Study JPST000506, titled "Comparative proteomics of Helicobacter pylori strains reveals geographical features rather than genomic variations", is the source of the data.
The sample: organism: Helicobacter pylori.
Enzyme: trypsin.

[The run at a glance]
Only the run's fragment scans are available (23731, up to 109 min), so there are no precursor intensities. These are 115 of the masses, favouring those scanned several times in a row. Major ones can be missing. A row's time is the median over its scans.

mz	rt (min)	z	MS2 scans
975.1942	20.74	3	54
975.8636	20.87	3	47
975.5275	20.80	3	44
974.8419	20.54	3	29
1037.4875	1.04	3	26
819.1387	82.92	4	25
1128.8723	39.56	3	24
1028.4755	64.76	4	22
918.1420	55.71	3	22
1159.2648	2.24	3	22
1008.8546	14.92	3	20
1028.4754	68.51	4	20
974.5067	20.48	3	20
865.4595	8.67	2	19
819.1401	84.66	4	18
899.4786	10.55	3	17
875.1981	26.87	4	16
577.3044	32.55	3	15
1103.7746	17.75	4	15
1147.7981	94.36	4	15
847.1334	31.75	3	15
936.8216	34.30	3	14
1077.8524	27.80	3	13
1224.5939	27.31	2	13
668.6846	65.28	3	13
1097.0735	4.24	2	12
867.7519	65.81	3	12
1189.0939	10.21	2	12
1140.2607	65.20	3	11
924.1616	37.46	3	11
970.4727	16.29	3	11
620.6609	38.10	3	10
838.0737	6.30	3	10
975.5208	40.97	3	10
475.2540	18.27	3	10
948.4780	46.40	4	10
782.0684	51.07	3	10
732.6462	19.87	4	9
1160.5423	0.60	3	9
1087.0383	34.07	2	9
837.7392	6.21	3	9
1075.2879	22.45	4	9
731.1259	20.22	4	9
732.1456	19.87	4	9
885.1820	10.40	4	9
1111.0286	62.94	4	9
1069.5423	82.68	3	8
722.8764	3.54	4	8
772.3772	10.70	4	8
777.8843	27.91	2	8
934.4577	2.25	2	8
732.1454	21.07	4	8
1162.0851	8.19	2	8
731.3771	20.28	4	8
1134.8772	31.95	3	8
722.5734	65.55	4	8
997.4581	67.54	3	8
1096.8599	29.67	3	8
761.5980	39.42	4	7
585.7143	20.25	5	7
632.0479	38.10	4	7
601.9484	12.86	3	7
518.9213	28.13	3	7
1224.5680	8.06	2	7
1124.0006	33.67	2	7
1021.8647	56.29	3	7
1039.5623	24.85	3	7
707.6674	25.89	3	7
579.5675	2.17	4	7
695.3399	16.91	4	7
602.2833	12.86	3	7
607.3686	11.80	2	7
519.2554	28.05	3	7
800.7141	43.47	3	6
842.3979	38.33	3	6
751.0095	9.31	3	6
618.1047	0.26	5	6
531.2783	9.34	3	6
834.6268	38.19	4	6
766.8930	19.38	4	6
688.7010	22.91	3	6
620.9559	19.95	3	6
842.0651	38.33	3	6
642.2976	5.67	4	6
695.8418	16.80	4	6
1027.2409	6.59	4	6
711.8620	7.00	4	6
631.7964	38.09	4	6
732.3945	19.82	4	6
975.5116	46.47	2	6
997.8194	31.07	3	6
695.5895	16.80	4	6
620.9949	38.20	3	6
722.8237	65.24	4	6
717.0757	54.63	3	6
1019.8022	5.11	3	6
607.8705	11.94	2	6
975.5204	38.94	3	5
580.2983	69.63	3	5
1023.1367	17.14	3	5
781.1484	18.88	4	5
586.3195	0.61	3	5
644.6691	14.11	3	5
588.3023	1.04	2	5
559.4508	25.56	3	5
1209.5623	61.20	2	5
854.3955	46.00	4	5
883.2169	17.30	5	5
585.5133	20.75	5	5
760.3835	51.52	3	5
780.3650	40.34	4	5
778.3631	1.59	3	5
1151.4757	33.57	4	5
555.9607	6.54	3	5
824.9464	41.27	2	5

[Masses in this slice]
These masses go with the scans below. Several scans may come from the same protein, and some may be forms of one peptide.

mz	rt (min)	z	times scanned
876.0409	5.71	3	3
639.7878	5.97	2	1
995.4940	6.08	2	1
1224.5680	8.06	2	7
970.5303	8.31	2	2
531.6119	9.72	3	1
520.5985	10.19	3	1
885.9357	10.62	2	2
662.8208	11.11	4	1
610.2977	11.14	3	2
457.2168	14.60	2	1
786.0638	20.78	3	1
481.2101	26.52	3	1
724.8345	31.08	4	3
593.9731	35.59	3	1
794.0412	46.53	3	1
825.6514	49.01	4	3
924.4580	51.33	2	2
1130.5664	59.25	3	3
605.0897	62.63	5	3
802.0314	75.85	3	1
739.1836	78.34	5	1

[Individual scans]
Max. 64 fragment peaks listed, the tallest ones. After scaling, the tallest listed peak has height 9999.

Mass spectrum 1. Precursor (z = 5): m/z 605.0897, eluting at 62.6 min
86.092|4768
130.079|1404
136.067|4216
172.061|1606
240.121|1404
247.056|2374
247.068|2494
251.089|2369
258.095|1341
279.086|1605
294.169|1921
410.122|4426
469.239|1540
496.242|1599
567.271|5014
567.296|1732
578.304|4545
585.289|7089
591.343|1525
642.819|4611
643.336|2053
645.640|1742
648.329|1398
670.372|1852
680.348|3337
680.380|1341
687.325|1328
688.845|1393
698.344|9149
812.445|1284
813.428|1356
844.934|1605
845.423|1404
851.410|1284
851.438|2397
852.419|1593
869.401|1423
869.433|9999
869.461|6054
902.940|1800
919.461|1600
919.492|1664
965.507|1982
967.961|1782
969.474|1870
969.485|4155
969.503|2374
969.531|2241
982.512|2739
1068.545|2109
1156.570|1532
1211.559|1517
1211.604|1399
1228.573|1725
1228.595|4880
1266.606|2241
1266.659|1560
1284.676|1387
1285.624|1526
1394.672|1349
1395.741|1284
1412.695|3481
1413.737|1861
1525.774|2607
Annotated peaks:
- 294.169: y2
- 496.242: b4-H2O
- 567.296: b5-H2O
- 578.304: y10-H2O²⁺
- 585.289: b5
- 591.343: y5
- 680.380: b6-H2O
- 687.325: b12-H2O²⁺
- 812.445: b7
- 851.438: b8-H2O
- 852.419: b8-NH3
- 869.461: b8
- 965.507: b9-NH3
- 982.512: b9
- 1068.545: y18-NH3²⁺
- 1156.570: y10-NH3
- 1211.559: b11-NH3
- 1228.595: b11
Peptide call: ELRDALNGIMDYLQESVGTH(+57.02)MPSIFK
Est. probability: 10%
Competing matches: ELRDALNGIMDYLQESVGTHM(+57.02)PSIFK - 10%; ELRDALNGIM(+57.02)DYLQESVGTHMPSIFK - 10%; ELRDALNGIMD(+57.02)YLQESVGTHMPSIFK - 5%
Positional isomers that this scan does not fully resolve.

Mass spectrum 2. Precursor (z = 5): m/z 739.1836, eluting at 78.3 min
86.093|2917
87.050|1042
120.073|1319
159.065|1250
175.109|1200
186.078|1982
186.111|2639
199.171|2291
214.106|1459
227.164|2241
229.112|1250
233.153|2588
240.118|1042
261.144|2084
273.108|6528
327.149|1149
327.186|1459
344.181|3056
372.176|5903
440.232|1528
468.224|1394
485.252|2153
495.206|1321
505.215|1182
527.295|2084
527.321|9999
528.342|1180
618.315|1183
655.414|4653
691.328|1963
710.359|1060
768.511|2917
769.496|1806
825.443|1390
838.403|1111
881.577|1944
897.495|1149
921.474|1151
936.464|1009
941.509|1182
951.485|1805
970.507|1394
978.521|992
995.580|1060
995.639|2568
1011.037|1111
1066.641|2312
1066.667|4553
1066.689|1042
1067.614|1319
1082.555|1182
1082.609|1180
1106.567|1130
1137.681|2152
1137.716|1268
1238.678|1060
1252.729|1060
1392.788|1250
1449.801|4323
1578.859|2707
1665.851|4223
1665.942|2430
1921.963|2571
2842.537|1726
Annotated peaks:
- 86.093: immonium L/I
- 273.108: b3
- 372.176: b4
- 468.224: b5-NH3
- 485.252: b5
- 527.321: y5
- 655.414: y6
- 768.511: y7
- 881.577: y8
- 897.495: b17²⁺
- 921.474: y18²⁺
- 941.509: y19-NH3²⁺
- 995.639: y9
- 1066.667: y10
- 1137.716: y11
- 1252.729: y12
- 1665.851: y16-H2O
- 1665.942: b15
- 1921.963: b19
Peptide call: SANVILFIDEIHTIVGAGASEGGM(+57.02)DAANILKPALAR
Est. probability: 10%
Competing matches: SANVILFIDEIH(+57.02)TIVGAGASEGGMDAANILKPALAR - 10%; SANVILFIDEIHTIVGAGASE(+57.02)GGMDAANILKPALAR - 10%
Positional isomers that this scan does not fully resolve.

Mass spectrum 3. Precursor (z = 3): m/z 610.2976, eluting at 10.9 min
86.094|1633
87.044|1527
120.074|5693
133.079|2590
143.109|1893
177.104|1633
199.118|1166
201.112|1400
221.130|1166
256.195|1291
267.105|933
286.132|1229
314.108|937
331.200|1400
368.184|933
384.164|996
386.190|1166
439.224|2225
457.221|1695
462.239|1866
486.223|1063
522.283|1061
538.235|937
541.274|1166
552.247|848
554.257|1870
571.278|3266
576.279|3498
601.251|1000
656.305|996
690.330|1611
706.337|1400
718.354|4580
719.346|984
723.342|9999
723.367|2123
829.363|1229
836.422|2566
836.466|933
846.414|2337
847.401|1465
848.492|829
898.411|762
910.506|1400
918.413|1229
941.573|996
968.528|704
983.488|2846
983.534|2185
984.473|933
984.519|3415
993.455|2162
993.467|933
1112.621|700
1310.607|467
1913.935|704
Annotated peaks:
- 86.094: immonium L/I
- 331.200: y3
- 368.184: b3-H2O
- 386.190: b3
- 439.224: b4-H2O
- 457.221: b4
- 462.239: y4
- 554.257: b5-NH3
- 571.278: b5
- 576.279: y5
- 706.337: y6-NH3
- 718.354: b6
- 719.346: b6 iso1
- 723.367: y6
- 829.363: b7-NH3
- 836.466: y7
- 846.414: b7
- 983.534: y8
- 993.467: b8
Peptide call: (+57.02)-INTANFQFLFNMGVR
Est. probability: 75%

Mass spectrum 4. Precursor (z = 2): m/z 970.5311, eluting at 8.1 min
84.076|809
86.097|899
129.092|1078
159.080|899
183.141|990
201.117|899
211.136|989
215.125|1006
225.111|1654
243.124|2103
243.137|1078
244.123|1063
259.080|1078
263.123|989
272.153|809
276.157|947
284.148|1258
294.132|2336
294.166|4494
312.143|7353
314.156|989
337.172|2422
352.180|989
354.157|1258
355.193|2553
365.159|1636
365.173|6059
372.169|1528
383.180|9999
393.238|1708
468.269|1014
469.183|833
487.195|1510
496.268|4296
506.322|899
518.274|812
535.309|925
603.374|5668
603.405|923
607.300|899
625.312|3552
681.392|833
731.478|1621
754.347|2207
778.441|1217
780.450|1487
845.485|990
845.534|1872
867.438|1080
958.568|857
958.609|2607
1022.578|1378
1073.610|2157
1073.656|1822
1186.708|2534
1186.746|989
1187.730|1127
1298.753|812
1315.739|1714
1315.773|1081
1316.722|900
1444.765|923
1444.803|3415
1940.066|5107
Annotated peaks:
- 86.097: immonium L/I
- 201.117: int LS
- 272.153: int LSA
- 284.148: a3
- 294.132: b3-H2O
- 312.143: b3
- 354.157: int LEE-H2O
- 355.193: a4
- 365.173: b4-H2O
- 372.169: int LEE
- 383.180: b4
- 393.238: y3
- 468.269: a5
- 487.195: int EELD
- 496.268: b5
- 506.322: y4
- 603.374: y5
- 607.300: b6-H2O
- 625.312: b6
- 731.478: y6
- 754.347: b7
- 845.534: y7
- 867.438: b8
- 958.609: y8
- 1073.656: y9
- 1186.708: y10
- 1187.730: y10 iso1
- 1298.753: y11-NH3
- 1315.773: y11
- 1444.803: y12
- 1940.066: precursor
Peptide call: (-17.03)-QLSALEELDINKPLVFK
Est. probability: 99%

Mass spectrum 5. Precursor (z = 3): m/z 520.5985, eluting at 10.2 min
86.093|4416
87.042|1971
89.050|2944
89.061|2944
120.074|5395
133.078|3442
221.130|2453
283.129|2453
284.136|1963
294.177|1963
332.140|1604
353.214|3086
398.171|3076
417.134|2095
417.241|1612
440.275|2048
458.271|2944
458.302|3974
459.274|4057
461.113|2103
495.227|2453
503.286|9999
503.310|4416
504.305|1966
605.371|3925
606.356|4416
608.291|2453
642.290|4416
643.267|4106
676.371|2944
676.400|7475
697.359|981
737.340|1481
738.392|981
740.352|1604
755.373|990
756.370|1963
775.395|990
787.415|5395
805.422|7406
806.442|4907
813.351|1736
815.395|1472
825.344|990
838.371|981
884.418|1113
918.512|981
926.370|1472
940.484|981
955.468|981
Annotated peaks:
- 294.177: y5-H2O²⁺
- 398.171: b3
- 440.275: y4-H2O
- 458.302: y4
- 495.227: b4
- 605.371: y5
- 642.290: b5
- 676.400: y6
- 737.340: b6-H2O
- 755.373: b6
- 787.415: y7-H2O
- 805.422: y7
- 884.418: b7
- 918.512: y8
- 955.468: b8
Peptide call: FYSPFLEAFPTLK
Est. probability: 99%

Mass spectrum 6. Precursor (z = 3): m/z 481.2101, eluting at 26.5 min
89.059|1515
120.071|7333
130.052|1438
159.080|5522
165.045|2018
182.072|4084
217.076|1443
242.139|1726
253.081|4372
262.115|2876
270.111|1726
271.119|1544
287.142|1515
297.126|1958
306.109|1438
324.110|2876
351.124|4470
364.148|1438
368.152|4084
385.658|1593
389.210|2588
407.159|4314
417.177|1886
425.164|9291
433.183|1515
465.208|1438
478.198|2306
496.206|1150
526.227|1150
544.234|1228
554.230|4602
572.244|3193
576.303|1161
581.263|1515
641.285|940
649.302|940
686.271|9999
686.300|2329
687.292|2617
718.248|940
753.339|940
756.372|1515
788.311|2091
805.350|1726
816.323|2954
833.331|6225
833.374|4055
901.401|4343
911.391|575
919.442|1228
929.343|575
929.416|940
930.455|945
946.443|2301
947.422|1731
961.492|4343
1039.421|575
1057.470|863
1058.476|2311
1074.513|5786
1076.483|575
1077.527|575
Annotated peaks:
- 306.109: b3-H2O
- 368.152: y2
- 407.159: b4-H2O
- 417.177: b7²⁺
- 425.164: b4
- 465.208: b8-NH3²⁺
- 496.206: y3
- 554.230: b5-H2O
- 572.244: b5
- 686.300: b6
- 756.372: y5
- 805.350: a7
- 816.323: b7-NH3
- 833.374: b7
- 929.416: b8-NH3
- 946.443: b8
- 1057.470: b9-NH3
- 1074.513: b9
Peptide call: DHATFNFLQWY
Est. probability: 99%

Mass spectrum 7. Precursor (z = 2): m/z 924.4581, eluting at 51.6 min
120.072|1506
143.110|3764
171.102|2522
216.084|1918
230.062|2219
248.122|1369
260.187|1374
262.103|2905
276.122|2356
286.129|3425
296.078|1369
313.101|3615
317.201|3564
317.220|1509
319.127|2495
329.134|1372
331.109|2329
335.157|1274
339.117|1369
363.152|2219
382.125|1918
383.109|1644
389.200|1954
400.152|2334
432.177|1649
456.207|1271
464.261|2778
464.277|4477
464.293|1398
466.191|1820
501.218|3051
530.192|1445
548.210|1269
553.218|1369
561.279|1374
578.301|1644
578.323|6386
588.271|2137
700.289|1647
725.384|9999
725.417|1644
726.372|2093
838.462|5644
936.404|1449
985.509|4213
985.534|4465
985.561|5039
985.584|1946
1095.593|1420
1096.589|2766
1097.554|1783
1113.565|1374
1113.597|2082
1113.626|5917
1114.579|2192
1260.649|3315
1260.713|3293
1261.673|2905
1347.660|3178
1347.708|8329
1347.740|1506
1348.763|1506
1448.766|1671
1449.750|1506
Annotated peaks:
- 260.187: y2
- 286.129: b3
- 317.220: y3
- 464.293: y4
- 501.218: b5
- 561.279: y5-NH3
- 578.323: y5
- 588.271: b6
- 725.384: y6
- 838.462: y7
- 985.561: y8
- 1096.589: y9-NH3
- 1113.597: y9
- 1260.649: y10
- 1261.673: y10 iso1
- 1347.708: y11
- 1448.766: y12
- 1449.750: y12 iso1
Peptide call: AVDNTSFQFLFNFGLK
Est. probability: 99%

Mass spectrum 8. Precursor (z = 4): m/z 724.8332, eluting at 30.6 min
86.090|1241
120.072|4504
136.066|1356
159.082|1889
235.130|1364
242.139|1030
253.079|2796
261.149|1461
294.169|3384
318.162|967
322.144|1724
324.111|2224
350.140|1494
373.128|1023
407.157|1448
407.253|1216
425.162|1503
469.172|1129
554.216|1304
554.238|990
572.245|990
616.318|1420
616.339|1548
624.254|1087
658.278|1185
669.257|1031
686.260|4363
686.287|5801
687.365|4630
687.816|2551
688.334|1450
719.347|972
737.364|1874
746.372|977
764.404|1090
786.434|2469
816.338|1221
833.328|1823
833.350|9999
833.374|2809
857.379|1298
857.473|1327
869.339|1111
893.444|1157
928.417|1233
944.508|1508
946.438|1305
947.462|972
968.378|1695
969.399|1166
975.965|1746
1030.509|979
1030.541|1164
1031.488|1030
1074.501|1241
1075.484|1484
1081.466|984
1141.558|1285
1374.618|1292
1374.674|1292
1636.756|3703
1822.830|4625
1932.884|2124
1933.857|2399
Compared with scan 6, the neutral mass is about 1454.70 Da heavier. Shared peaks include scan 6's b4, b5, b6, b8 and b9. Shifted by that mass: scan 6's y2 to 1822.830 (y14 here).
Annotated peaks:
- 294.169: y2
- 407.157: b4-H2O
- 407.253: y3
- 425.162: b4
- 554.238: b5-H2O
- 572.245: b5
- 669.257: b6-NH3
- 686.287: b6
- 687.816: y11²⁺
- 737.364: y12²⁺
- 746.372: y6-H2O
- 764.404: y6
- 816.338: b7-NH3
- 833.350: b7
- 893.444: y7
- 928.417: b8-H2O
- 946.438: b8
- 975.965: y15²⁺
- 1030.509: y8
- 1074.501: b9
- 1141.558: y9-NH3
- 1374.674: y11
- 1636.756: y13
- 1822.830: y14
- 1932.884: y15-H2O
- 1933.857: y15-NH3
Peptide call: DHATFNFLQWYVSEQHEEEVLFK
Est. probability: 99%

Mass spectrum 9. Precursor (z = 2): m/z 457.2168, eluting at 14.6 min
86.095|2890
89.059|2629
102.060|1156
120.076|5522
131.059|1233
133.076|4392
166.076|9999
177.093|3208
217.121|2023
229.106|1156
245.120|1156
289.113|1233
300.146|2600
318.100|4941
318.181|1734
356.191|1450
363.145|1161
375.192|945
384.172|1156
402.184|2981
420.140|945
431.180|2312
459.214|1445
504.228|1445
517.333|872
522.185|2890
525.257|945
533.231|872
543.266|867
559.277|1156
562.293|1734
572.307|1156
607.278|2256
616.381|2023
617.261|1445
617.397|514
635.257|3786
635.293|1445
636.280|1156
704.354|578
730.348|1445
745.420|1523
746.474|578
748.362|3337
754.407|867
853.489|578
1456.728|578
Annotated peaks:
- 86.095: immonium L/I
- 318.181: b3
- 375.192: b4
- 504.228: b5
- 607.278: a6
- 617.261: b6-H2O
- 635.293: b6
- 730.348: b7-H2O
- 748.362: b7
Peptide call: GFIGEMIF
Est. probability: 99%

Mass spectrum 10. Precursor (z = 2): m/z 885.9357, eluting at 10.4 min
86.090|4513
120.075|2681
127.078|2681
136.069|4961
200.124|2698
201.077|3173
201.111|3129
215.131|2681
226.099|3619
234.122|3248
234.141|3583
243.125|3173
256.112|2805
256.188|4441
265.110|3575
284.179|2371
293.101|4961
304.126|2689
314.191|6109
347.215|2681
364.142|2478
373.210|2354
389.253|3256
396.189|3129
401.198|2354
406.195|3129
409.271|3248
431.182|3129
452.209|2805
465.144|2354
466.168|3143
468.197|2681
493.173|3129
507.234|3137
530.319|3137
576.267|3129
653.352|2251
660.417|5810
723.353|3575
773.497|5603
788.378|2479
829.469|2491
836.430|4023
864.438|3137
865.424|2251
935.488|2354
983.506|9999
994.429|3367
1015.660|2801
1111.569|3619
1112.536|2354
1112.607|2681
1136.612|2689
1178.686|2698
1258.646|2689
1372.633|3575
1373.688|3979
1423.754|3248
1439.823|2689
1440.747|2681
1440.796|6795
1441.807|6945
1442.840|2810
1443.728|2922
Annotated peaks:
- 314.191: y3-NH3
- 723.353: y6
- 788.378: b7
- 836.430: y7
- 935.488: b8
- 983.506: y8
- 1111.569: y9
- 1258.646: y10
- 1372.633: y11
- 1440.747: b12
- 1443.728: y12
Peptide call: LN(+0.98)VANFQFLFNMGVR
Est. probability: 80%
Competing matches: IN(+0.98)VANFQFLFNMGVR - 5%; LNVAN(+0.98)FQFLFNMGVR - 5%

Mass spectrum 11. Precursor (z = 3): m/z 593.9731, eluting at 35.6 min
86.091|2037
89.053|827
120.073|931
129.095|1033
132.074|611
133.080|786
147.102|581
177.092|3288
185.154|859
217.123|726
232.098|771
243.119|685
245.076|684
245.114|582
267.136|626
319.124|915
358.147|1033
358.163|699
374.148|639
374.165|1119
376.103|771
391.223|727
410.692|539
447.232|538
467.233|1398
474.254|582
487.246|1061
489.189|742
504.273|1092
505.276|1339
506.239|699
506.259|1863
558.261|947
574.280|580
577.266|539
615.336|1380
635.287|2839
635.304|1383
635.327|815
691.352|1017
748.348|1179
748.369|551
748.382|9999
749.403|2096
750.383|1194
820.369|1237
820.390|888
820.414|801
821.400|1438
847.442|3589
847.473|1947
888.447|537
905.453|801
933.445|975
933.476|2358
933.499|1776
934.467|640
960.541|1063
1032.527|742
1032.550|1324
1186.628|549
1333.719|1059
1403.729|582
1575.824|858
Annotated peaks:
- 245.114: y4-NH3²⁺
- 358.163: int LED
- 374.165: int PFE
- 391.223: y3
- 410.692: b6²⁺
- 447.232: b3
- 467.233: b7²⁺
- 487.246: int PFEL
- 506.259: y4
- 635.304: y5
- 691.352: b5
- 748.382: y6
- 820.390: b6
- 847.473: y7
- 933.476: b7
- 934.467: b7 iso1
- 960.541: y8
- 1032.550: b8
- 1333.719: y11
- 1575.824: y13
Peptide call: (+57.02)-FNKPFELVLEDMLK
Est. probability: 65%
Competing matches: FNK(+57.02)PFELVLEDMLK - 10%
Positional isomers that this scan does not fully resolve.

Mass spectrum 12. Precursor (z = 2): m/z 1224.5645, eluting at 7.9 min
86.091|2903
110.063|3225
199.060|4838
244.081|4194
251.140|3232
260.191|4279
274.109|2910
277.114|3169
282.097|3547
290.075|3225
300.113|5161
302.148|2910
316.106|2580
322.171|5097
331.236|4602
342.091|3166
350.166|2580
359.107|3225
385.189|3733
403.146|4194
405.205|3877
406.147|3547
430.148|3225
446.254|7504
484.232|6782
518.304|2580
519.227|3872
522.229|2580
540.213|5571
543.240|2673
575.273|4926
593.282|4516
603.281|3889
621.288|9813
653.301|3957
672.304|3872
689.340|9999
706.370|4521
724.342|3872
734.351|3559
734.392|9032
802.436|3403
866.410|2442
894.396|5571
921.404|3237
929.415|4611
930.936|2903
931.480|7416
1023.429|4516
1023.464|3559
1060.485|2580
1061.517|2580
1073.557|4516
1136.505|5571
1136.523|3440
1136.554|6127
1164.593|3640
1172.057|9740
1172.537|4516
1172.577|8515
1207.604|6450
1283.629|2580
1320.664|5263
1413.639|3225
Annotated peaks:
- 260.191: y2
- 331.236: y3
- 446.254: y4
- 621.288: b10²⁺
- 672.304: y6-NH3
- 689.340: y6
- 802.436: y7
- 931.480: y8
- 1060.485: y9
- 1207.604: y10
- 1320.664: y11
Peptide call: DMTIAH(+57.02)LC(+57.02)EIFEEINEDALK
Est. probability: 15%
Competing matches: DM(+57.02)TIAHLC(+57.02)EIFEEINEDALK - 10%
Positional isomers that this scan does not fully resolve.

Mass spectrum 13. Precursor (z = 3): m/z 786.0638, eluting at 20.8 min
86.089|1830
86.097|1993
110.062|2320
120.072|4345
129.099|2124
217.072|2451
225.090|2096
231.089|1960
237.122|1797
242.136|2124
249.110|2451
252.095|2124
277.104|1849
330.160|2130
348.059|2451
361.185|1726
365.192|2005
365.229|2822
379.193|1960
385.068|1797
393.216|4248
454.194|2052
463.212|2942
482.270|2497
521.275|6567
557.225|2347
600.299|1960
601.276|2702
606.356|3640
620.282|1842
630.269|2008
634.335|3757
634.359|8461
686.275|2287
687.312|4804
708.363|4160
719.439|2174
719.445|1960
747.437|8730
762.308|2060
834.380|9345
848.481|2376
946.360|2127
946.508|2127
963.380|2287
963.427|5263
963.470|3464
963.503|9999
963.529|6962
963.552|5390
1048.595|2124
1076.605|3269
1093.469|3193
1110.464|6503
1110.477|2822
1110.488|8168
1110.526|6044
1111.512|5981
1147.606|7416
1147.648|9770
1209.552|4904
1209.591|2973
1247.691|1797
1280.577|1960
Annotated peaks:
- 86.097: immonium L/I
- 129.099: a2
- 330.160: int ITD
- 365.192: int VHQ
- 365.229: b7-H2O²⁺
- 393.216: b4
- 463.212: y4
- 482.270: b9²⁺
- 521.275: b5
- 600.299: y5
- 606.356: a6
- 634.359: b6
- 687.312: y6
- 719.445: a7
- 747.437: b7
- 834.380: y7
- 848.481: b8
- 946.360: y8-NH3
- 946.508: b9-NH3
- 963.427: y8
- 963.529: b9
- 1048.595: a10
- 1076.605: b10
- 1093.469: y9-NH3
- 1110.488: y9
- 1147.648: b11
- 1209.591: y10
- 1280.577: y11
Peptide call: GVVHQLITDLAVFEFSHNAMK
Est. probability: 99%

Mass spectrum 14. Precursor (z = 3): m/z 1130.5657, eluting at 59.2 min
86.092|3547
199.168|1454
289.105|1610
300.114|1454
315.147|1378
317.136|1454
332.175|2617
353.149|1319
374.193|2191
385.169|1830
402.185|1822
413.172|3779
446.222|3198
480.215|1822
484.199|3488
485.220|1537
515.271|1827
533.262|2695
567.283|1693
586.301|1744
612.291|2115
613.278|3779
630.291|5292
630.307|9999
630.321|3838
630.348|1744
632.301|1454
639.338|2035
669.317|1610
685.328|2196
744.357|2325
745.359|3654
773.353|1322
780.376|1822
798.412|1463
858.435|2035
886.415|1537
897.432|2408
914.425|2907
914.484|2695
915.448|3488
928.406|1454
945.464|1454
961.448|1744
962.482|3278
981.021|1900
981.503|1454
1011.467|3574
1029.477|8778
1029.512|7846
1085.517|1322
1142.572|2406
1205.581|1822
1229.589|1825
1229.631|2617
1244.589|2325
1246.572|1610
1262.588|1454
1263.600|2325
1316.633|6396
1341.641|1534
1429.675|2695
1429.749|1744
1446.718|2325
Annotated peaks:
- 300.114: int N(+0.98)PS
- 413.172: int PSNN
- 446.222: y4
- 515.271: y5-H2O
- 533.262: y5
- 612.291: y6-H2O
- 613.278: y6-NH3
- 630.321: y6
- 639.338: b6-H2O
- 745.359: y7
- 798.412: b8-NH3
- 858.435: y8
- 928.406: y9-NH3
- 945.464: y9
- 962.482: b9
- 1205.581: b11
- 1229.631: y12
- 1244.589: b12-H2O
- 1262.588: b12
- 1316.633: y13
- 1429.675: b14-NH3
- 1429.749: y14
- 1446.718: b14
Peptide call: LLSNTQSAFDQGIALSSNIISAVNSLN(+0.98)PSNNAK
Est. probability: 90%

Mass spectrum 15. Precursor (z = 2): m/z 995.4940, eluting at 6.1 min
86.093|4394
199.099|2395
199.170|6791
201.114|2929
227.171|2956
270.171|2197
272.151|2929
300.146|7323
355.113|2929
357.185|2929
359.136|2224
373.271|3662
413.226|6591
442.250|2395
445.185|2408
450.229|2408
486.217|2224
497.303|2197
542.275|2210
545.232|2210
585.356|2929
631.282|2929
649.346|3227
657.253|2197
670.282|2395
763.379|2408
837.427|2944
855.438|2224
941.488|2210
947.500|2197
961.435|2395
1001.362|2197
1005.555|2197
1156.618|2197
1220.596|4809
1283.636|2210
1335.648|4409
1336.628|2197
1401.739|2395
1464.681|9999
Annotated peaks:
- 86.093: immonium L/I
- 199.170: a2
- 227.171: b2
- 300.146: int LAD
- 373.271: y3
- 413.226: b4
- 445.185: int IEDS
- 486.217: int NEIE
- 585.356: y5-CH4SO
- 649.346: y5
- 1005.555: y8
- 1220.596: y10
- 1335.648: y11
- 1464.681: y12
Peptide call: ILADIEDSQNEIEM(+15.99)LLK
Est. probability: 99%

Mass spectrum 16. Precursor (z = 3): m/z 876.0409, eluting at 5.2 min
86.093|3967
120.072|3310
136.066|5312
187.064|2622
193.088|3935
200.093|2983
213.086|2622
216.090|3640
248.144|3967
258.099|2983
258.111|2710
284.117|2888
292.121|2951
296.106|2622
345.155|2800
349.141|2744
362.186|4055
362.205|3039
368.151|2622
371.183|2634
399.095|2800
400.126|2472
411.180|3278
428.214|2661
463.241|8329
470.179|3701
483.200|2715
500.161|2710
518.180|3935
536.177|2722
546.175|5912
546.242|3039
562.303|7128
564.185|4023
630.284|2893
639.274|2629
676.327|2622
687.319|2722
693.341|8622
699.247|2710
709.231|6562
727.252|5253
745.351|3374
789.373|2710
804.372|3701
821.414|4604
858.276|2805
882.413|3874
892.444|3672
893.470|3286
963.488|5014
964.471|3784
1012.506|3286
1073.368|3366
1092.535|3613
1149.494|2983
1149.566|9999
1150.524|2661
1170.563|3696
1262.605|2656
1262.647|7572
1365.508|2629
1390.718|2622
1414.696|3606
Annotated peaks:
- 86.093: immonium L/I
- 258.111: int GEA
- 362.205: y3
- 428.214: int QIGE
- 463.241: y4
- 546.175: b5-H2O
- 562.303: y5
- 564.185: b5
- 676.327: y6-NH3
- 687.319: y13-NH3²⁺
- 693.341: y6
- 709.231: b6-H2O
- 727.252: b6
- 804.372: y7-NH3
- 821.414: y7
- 858.276: b7
- 892.444: y8
- 963.488: y9
- 1073.368: b10
- 1092.535: y10
- 1149.566: y11
- 1262.647: y12
- 1390.718: y13
Peptide call: EDDGFYMSAGYQIGEAAQMVTNTK
Est. probability: 99%

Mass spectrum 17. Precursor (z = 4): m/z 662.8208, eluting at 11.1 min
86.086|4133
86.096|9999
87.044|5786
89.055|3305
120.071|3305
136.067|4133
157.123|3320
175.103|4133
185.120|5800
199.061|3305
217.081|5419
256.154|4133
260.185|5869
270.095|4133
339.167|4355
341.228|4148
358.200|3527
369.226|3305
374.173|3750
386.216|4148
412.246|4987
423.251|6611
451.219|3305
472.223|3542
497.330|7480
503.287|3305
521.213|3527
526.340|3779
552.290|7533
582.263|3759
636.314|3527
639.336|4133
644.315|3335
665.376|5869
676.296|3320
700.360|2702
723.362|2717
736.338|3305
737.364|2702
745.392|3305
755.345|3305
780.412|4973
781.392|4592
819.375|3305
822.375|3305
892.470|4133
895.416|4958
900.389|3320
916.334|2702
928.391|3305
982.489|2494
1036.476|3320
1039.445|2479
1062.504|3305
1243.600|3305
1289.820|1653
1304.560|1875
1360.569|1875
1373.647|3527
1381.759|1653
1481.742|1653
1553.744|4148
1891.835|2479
Annotated peaks:
- 86.096: immonium L/I
- 423.251: y3
- 552.290: y4
- 665.376: y5
- 755.345: y12²⁺
- 780.412: y6
- 895.416: y7
- 982.489: y8
- 1062.504: y18²⁺
- 1243.600: y10
- 1891.835: y16-H2O
Peptide call: LAALGVVDSEIAHEFNSN(+0.98)DLEYLK
Est. probability: 85%

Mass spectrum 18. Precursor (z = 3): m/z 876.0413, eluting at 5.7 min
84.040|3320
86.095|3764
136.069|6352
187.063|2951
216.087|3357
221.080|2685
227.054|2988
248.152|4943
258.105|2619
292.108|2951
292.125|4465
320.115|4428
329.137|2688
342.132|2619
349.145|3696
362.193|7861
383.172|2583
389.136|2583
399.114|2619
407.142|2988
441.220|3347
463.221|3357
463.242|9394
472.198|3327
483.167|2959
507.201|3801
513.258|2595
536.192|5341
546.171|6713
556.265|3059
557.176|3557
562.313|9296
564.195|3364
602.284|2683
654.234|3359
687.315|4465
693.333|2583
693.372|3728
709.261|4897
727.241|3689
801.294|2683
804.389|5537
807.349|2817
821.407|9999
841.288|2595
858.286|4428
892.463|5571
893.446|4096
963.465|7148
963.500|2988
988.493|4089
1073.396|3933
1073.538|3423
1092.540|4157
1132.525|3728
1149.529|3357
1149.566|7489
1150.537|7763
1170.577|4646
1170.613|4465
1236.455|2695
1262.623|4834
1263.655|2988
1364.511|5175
The same precursor as scan 16. Recurring here: scan 16's y4, y5, y7, y8, y9, y10, y11 and y12.
Annotated peaks:
- 86.095: immonium L/I
- 248.152: y2
- 258.105: int GEA
- 292.125: int YQ
- 362.193: y3
- 399.114: b4-H2O
- 463.242: y4
- 536.192: a5
- 546.171: b5-H2O
- 562.313: y5
- 564.195: b5
- 687.315: y13-NH3²⁺
- 693.372: y6
- 709.261: b6-H2O
- 727.241: b6
- 804.389: y7-NH3
- 821.407: y7
- 858.286: b7
- 892.463: y8
- 963.500: y9
- 1073.396: b10
- 1092.540: y10
- 1132.525: y11-NH3
- 1149.566: y11
- 1236.455: b11
- 1262.623: y12
- 1364.511: b12
Peptide call: EDDGFYMSAGYQIGEAAQMVTNTK
Est. probability: 99%

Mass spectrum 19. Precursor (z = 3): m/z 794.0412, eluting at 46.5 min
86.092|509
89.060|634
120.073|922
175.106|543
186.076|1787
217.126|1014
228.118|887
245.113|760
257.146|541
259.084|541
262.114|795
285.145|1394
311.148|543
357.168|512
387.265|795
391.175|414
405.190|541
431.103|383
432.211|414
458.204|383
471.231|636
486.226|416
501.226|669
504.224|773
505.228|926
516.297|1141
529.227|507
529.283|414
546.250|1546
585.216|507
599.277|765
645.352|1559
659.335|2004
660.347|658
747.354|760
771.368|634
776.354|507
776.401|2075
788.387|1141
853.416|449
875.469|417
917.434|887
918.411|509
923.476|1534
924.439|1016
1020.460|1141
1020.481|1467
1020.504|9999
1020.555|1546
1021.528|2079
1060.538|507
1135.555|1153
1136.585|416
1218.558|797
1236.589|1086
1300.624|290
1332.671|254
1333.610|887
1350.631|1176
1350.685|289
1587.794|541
Annotated peaks:
- 262.114: int FN
- 285.145: b3
- 357.168: int NIE
- 387.265: y3
- 432.211: b4
- 516.297: y4
- 529.227: b5-NH3
- 546.250: b5
- 645.352: y5
- 659.335: b6
- 660.347: b6 iso1
- 771.368: b7-NH3
- 776.401: y6
- 788.387: b7
- 917.434: b8
- 923.476: y7
- 1020.504: y8
- 1135.555: y9
- 1218.558: y10-H2O
- 1236.589: y10
- 1332.671: y11-H2O
- 1333.610: y11-NH3
- 1350.631: y11
- 1587.794: b14-NH3
Peptide call: (+57.02)-AGVFNIEELNTDPFMEELVR
Est. probability: 70%

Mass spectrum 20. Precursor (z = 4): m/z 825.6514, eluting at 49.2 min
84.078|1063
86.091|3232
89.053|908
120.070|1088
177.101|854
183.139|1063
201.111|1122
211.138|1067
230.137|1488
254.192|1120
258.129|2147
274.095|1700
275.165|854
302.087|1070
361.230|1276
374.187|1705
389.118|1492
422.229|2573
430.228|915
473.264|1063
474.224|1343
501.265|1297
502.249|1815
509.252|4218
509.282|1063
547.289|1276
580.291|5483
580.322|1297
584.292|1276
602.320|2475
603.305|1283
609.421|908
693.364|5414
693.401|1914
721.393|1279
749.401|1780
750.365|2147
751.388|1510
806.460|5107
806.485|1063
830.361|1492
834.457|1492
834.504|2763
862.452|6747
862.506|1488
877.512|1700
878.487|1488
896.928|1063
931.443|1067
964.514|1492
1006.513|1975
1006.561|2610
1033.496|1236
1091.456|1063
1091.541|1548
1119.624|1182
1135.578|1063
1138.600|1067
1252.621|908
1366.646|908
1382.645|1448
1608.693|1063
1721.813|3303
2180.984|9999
Annotated peaks:
- 84.078: immonium K-NH3
- 275.165: y3
- 422.229: y4
- 430.228: b4
- 473.264: b9-H2O²⁺
- 501.265: b5
- 502.249: b10-NH3²⁺
- 509.282: y5
- 580.322: y6
- 584.292: b6-H2O
- 602.320: b6
- 693.401: y7
- 721.393: a7
- 749.401: b7
- 806.485: y8
- 862.452: b8
- 877.512: y9
- 896.928: b17²⁺
- 931.443: b18-H2O²⁺
- 1006.561: y10
- 1033.496: b20²⁺
- 1119.624: y11
- 1135.578: b11
- 1608.693: b15
- 1721.813: b16
- 2180.984: b21
Peptide call: RVSSATFITGDDDKDLASADDIEALIASFGAK
Est. probability: 99%

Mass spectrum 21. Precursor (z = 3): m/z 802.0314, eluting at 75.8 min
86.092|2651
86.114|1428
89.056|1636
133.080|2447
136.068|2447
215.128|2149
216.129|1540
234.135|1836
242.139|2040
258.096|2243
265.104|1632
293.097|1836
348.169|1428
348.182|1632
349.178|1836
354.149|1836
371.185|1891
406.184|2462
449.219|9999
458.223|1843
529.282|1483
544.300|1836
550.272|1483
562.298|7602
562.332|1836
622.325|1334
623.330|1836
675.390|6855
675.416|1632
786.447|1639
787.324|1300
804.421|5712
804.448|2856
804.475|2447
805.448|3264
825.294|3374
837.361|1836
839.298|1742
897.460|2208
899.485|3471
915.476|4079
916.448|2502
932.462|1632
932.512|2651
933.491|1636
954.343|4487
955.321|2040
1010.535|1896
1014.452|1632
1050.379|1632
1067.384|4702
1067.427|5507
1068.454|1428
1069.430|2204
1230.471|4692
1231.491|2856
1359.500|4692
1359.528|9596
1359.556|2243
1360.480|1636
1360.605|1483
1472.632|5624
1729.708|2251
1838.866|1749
Annotated peaks:
- 216.129: y2-H2O
- 234.135: y2
- 348.182: y3
- 371.185: int ELQ
- 449.219: y4
- 544.300: y5-H2O
- 562.332: y5
- 675.416: y6
- 786.447: y7-H2O
- 804.448: y7
- 825.294: b7
- 915.476: y8-NH3
- 916.448: y15²⁺
- 932.512: y8
- 954.343: b8
- 1050.379: b9-NH3
- 1067.427: b9
- 1230.471: b10
- 1231.491: b10 iso1
- 1359.528: b11
- 1472.632: b12
- 1729.708: b14
Peptide call: N(+0.98)DDNIDHEIYELQEILTNSK
Est. probability: 75%
Competing matches: NDDN(+0.98)IDHEIYELQEILTNSK - 20%
Positional isomers that this scan does not fully resolve.

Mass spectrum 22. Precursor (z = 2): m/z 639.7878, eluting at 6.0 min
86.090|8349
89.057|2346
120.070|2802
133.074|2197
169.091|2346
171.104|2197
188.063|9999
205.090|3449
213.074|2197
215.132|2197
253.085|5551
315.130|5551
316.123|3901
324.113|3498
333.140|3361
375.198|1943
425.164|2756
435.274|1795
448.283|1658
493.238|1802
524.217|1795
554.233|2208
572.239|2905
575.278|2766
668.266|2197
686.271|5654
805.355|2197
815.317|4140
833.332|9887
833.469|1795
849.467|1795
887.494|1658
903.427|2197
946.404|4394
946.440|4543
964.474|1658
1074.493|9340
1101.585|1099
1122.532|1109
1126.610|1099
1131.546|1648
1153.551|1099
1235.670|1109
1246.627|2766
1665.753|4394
Compared with scan 6, the neutral mass is about 163.05 Da lighter. Recurring here: scan 6's b4, b5, b8 and b9.
Annotated peaks:
- 205.090: y1
- 253.085: b2
- 316.123: y2-NH3
- 324.113: b3
- 333.140: y2
- 375.198: int NFL
- 425.164: b4
- 554.233: b5-H2O
- 572.239: b5
- 575.278: y4-H2O
- 668.266: b6-H2O
- 686.271: b6
- 815.317: b7-H2O
- 833.332: b7
- 946.440: b8
- 1074.493: b9
Peptide call: DHATFNFLQW
Est. probability: 99%

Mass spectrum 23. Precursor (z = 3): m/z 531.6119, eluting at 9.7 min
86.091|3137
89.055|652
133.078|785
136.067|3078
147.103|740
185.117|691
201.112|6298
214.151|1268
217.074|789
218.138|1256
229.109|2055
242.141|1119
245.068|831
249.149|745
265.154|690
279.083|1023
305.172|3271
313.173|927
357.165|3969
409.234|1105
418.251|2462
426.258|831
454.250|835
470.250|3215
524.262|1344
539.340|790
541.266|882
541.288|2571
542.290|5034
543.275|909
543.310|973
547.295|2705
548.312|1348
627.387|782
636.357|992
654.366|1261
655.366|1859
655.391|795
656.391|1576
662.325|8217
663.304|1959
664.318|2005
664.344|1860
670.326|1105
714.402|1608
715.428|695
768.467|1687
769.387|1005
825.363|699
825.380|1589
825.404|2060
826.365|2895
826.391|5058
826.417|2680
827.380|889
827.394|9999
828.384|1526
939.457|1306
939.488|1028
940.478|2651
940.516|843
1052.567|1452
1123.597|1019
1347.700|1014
Annotated peaks:
- 201.112: a2
- 218.138: y2
- 229.109: b2
- 265.154: y5-H2O²⁺
- 305.172: y3
- 357.165: b3
- 418.251: y4
- 426.258: int IQIA
- 470.250: b4
- 524.262: b5-NH3
- 541.288: b5
- 542.290: b5 iso1
- 547.295: y5
- 636.357: b6-H2O
- 654.366: b6
- 655.366: b6 iso1
- 662.325: y6
- 825.404: y7
- 826.417: y7 iso1
Peptide call: DIQIAILYDELSAK via the M+1 peak
Est. probability: 65%

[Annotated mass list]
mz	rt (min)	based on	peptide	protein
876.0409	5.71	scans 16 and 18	EDDGFYMSAGYQIGEAAQMVTNTK	a variant or close relative of babB
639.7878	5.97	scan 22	DHATFNFLQW	ftnA
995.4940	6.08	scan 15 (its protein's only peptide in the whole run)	ILADIEDSQNEIEM(+15.99)LLK	HP_1531 (rests on one peptide)
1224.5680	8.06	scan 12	DMTIAH(+57.02)LC(+57.02)EIFEEINEDALK (only a guess)	2-oxoacid:ferredoxin oxidoreductase subunit alpha (A0A293SDE7), if the peptide is right
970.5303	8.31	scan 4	(-17.03)-QLSALEELDINKPLVFK	dnaE
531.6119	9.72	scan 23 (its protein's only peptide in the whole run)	DIQIAILYDELSAK via the M+1 peak (uncertain)	DUF904 domain-containing protein (A0A3N5C890), if the peptide is right (rests on one peptide)
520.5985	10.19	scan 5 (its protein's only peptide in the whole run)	FYSPFLEAFPTLK	Adenine DNA glycosylase (A0A2T6VY64) (rests on one peptide)
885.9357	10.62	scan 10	LN(+0.98)VANFQFLFNMGVR (site uncertain)	a variant or close relative of babB
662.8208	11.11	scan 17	LAALGVVDSEIAHEFNSN(+0.98)DLEYLK	a variant or close relative of ileS
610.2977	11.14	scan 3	(+57.02)-INTANFQFLFNMGVR (uncertain)	a variant or close relative of babB, if the peptide is right
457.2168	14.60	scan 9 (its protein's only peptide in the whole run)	GFIGEMIF	trpA (rests on one peptide)
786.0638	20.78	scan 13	GVVHQLITDLAVFEFSHNAMK	a variant or close relative of scoB
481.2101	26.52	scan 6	DHATFNFLQWY	ftnA
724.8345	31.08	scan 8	DHATFNFLQWYVSEQHEEEVLFK	ftnA
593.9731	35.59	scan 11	(+57.02)-FNKPFELVLEDMLK (uncertain)	Aminodeoxyfutalosine synthase (A0AAD1G3H0), if the peptide is right
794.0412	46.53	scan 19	(+57.02)-AGVFNIEELNTDPFMEELVR (uncertain)	Saccharopine dehydrogenase family protein (A0AAE7PD45), if the peptide is right
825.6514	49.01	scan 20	RVSSATFITGDDDKDLASADDIEALIASFGAK	cheZ
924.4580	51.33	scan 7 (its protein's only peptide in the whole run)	AVDNTSFQFLFNFGLK	a variant or close relative of Outer membrane protein (A0A7K1NYL6) (rests on one peptide)
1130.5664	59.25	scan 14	LLSNTQSAFDQGIALSSNIISAVNSLN(+0.98)PSNNAK	a variant or close relative of Outer membrane protein (A0A438ZIQ3)
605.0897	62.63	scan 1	ELRDALNGIMDYLQESVGTH(+57.02)MPSIFK (only a guess)	Methyl-accepting chemotaxis protein (A0AB37UXN8), if the peptide is right
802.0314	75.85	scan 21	N(+0.98)DDNIDHEIYELQEILTNSK (site uncertain)	Uncharacterized protein (A0A1Q9JBX2)
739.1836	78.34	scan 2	SANVILFIDEIHTIVGAGASEGGM(+57.02)DAANILKPALAR (only a guess)	clpB, if the peptide is right

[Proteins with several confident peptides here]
- Scans 6, 8 and 22: 3 peptides of Bacterial non-heme ferritin (ftnA, P52093). These scans cover residues 113-135 of its 167 residues.
- Scans 10, 16 and 18: 2 peptides of Adhesin-binding fucosylated histo-blood group antigen (babB, Q7WV74) or of its close relatives. Scan 3 may belong here too.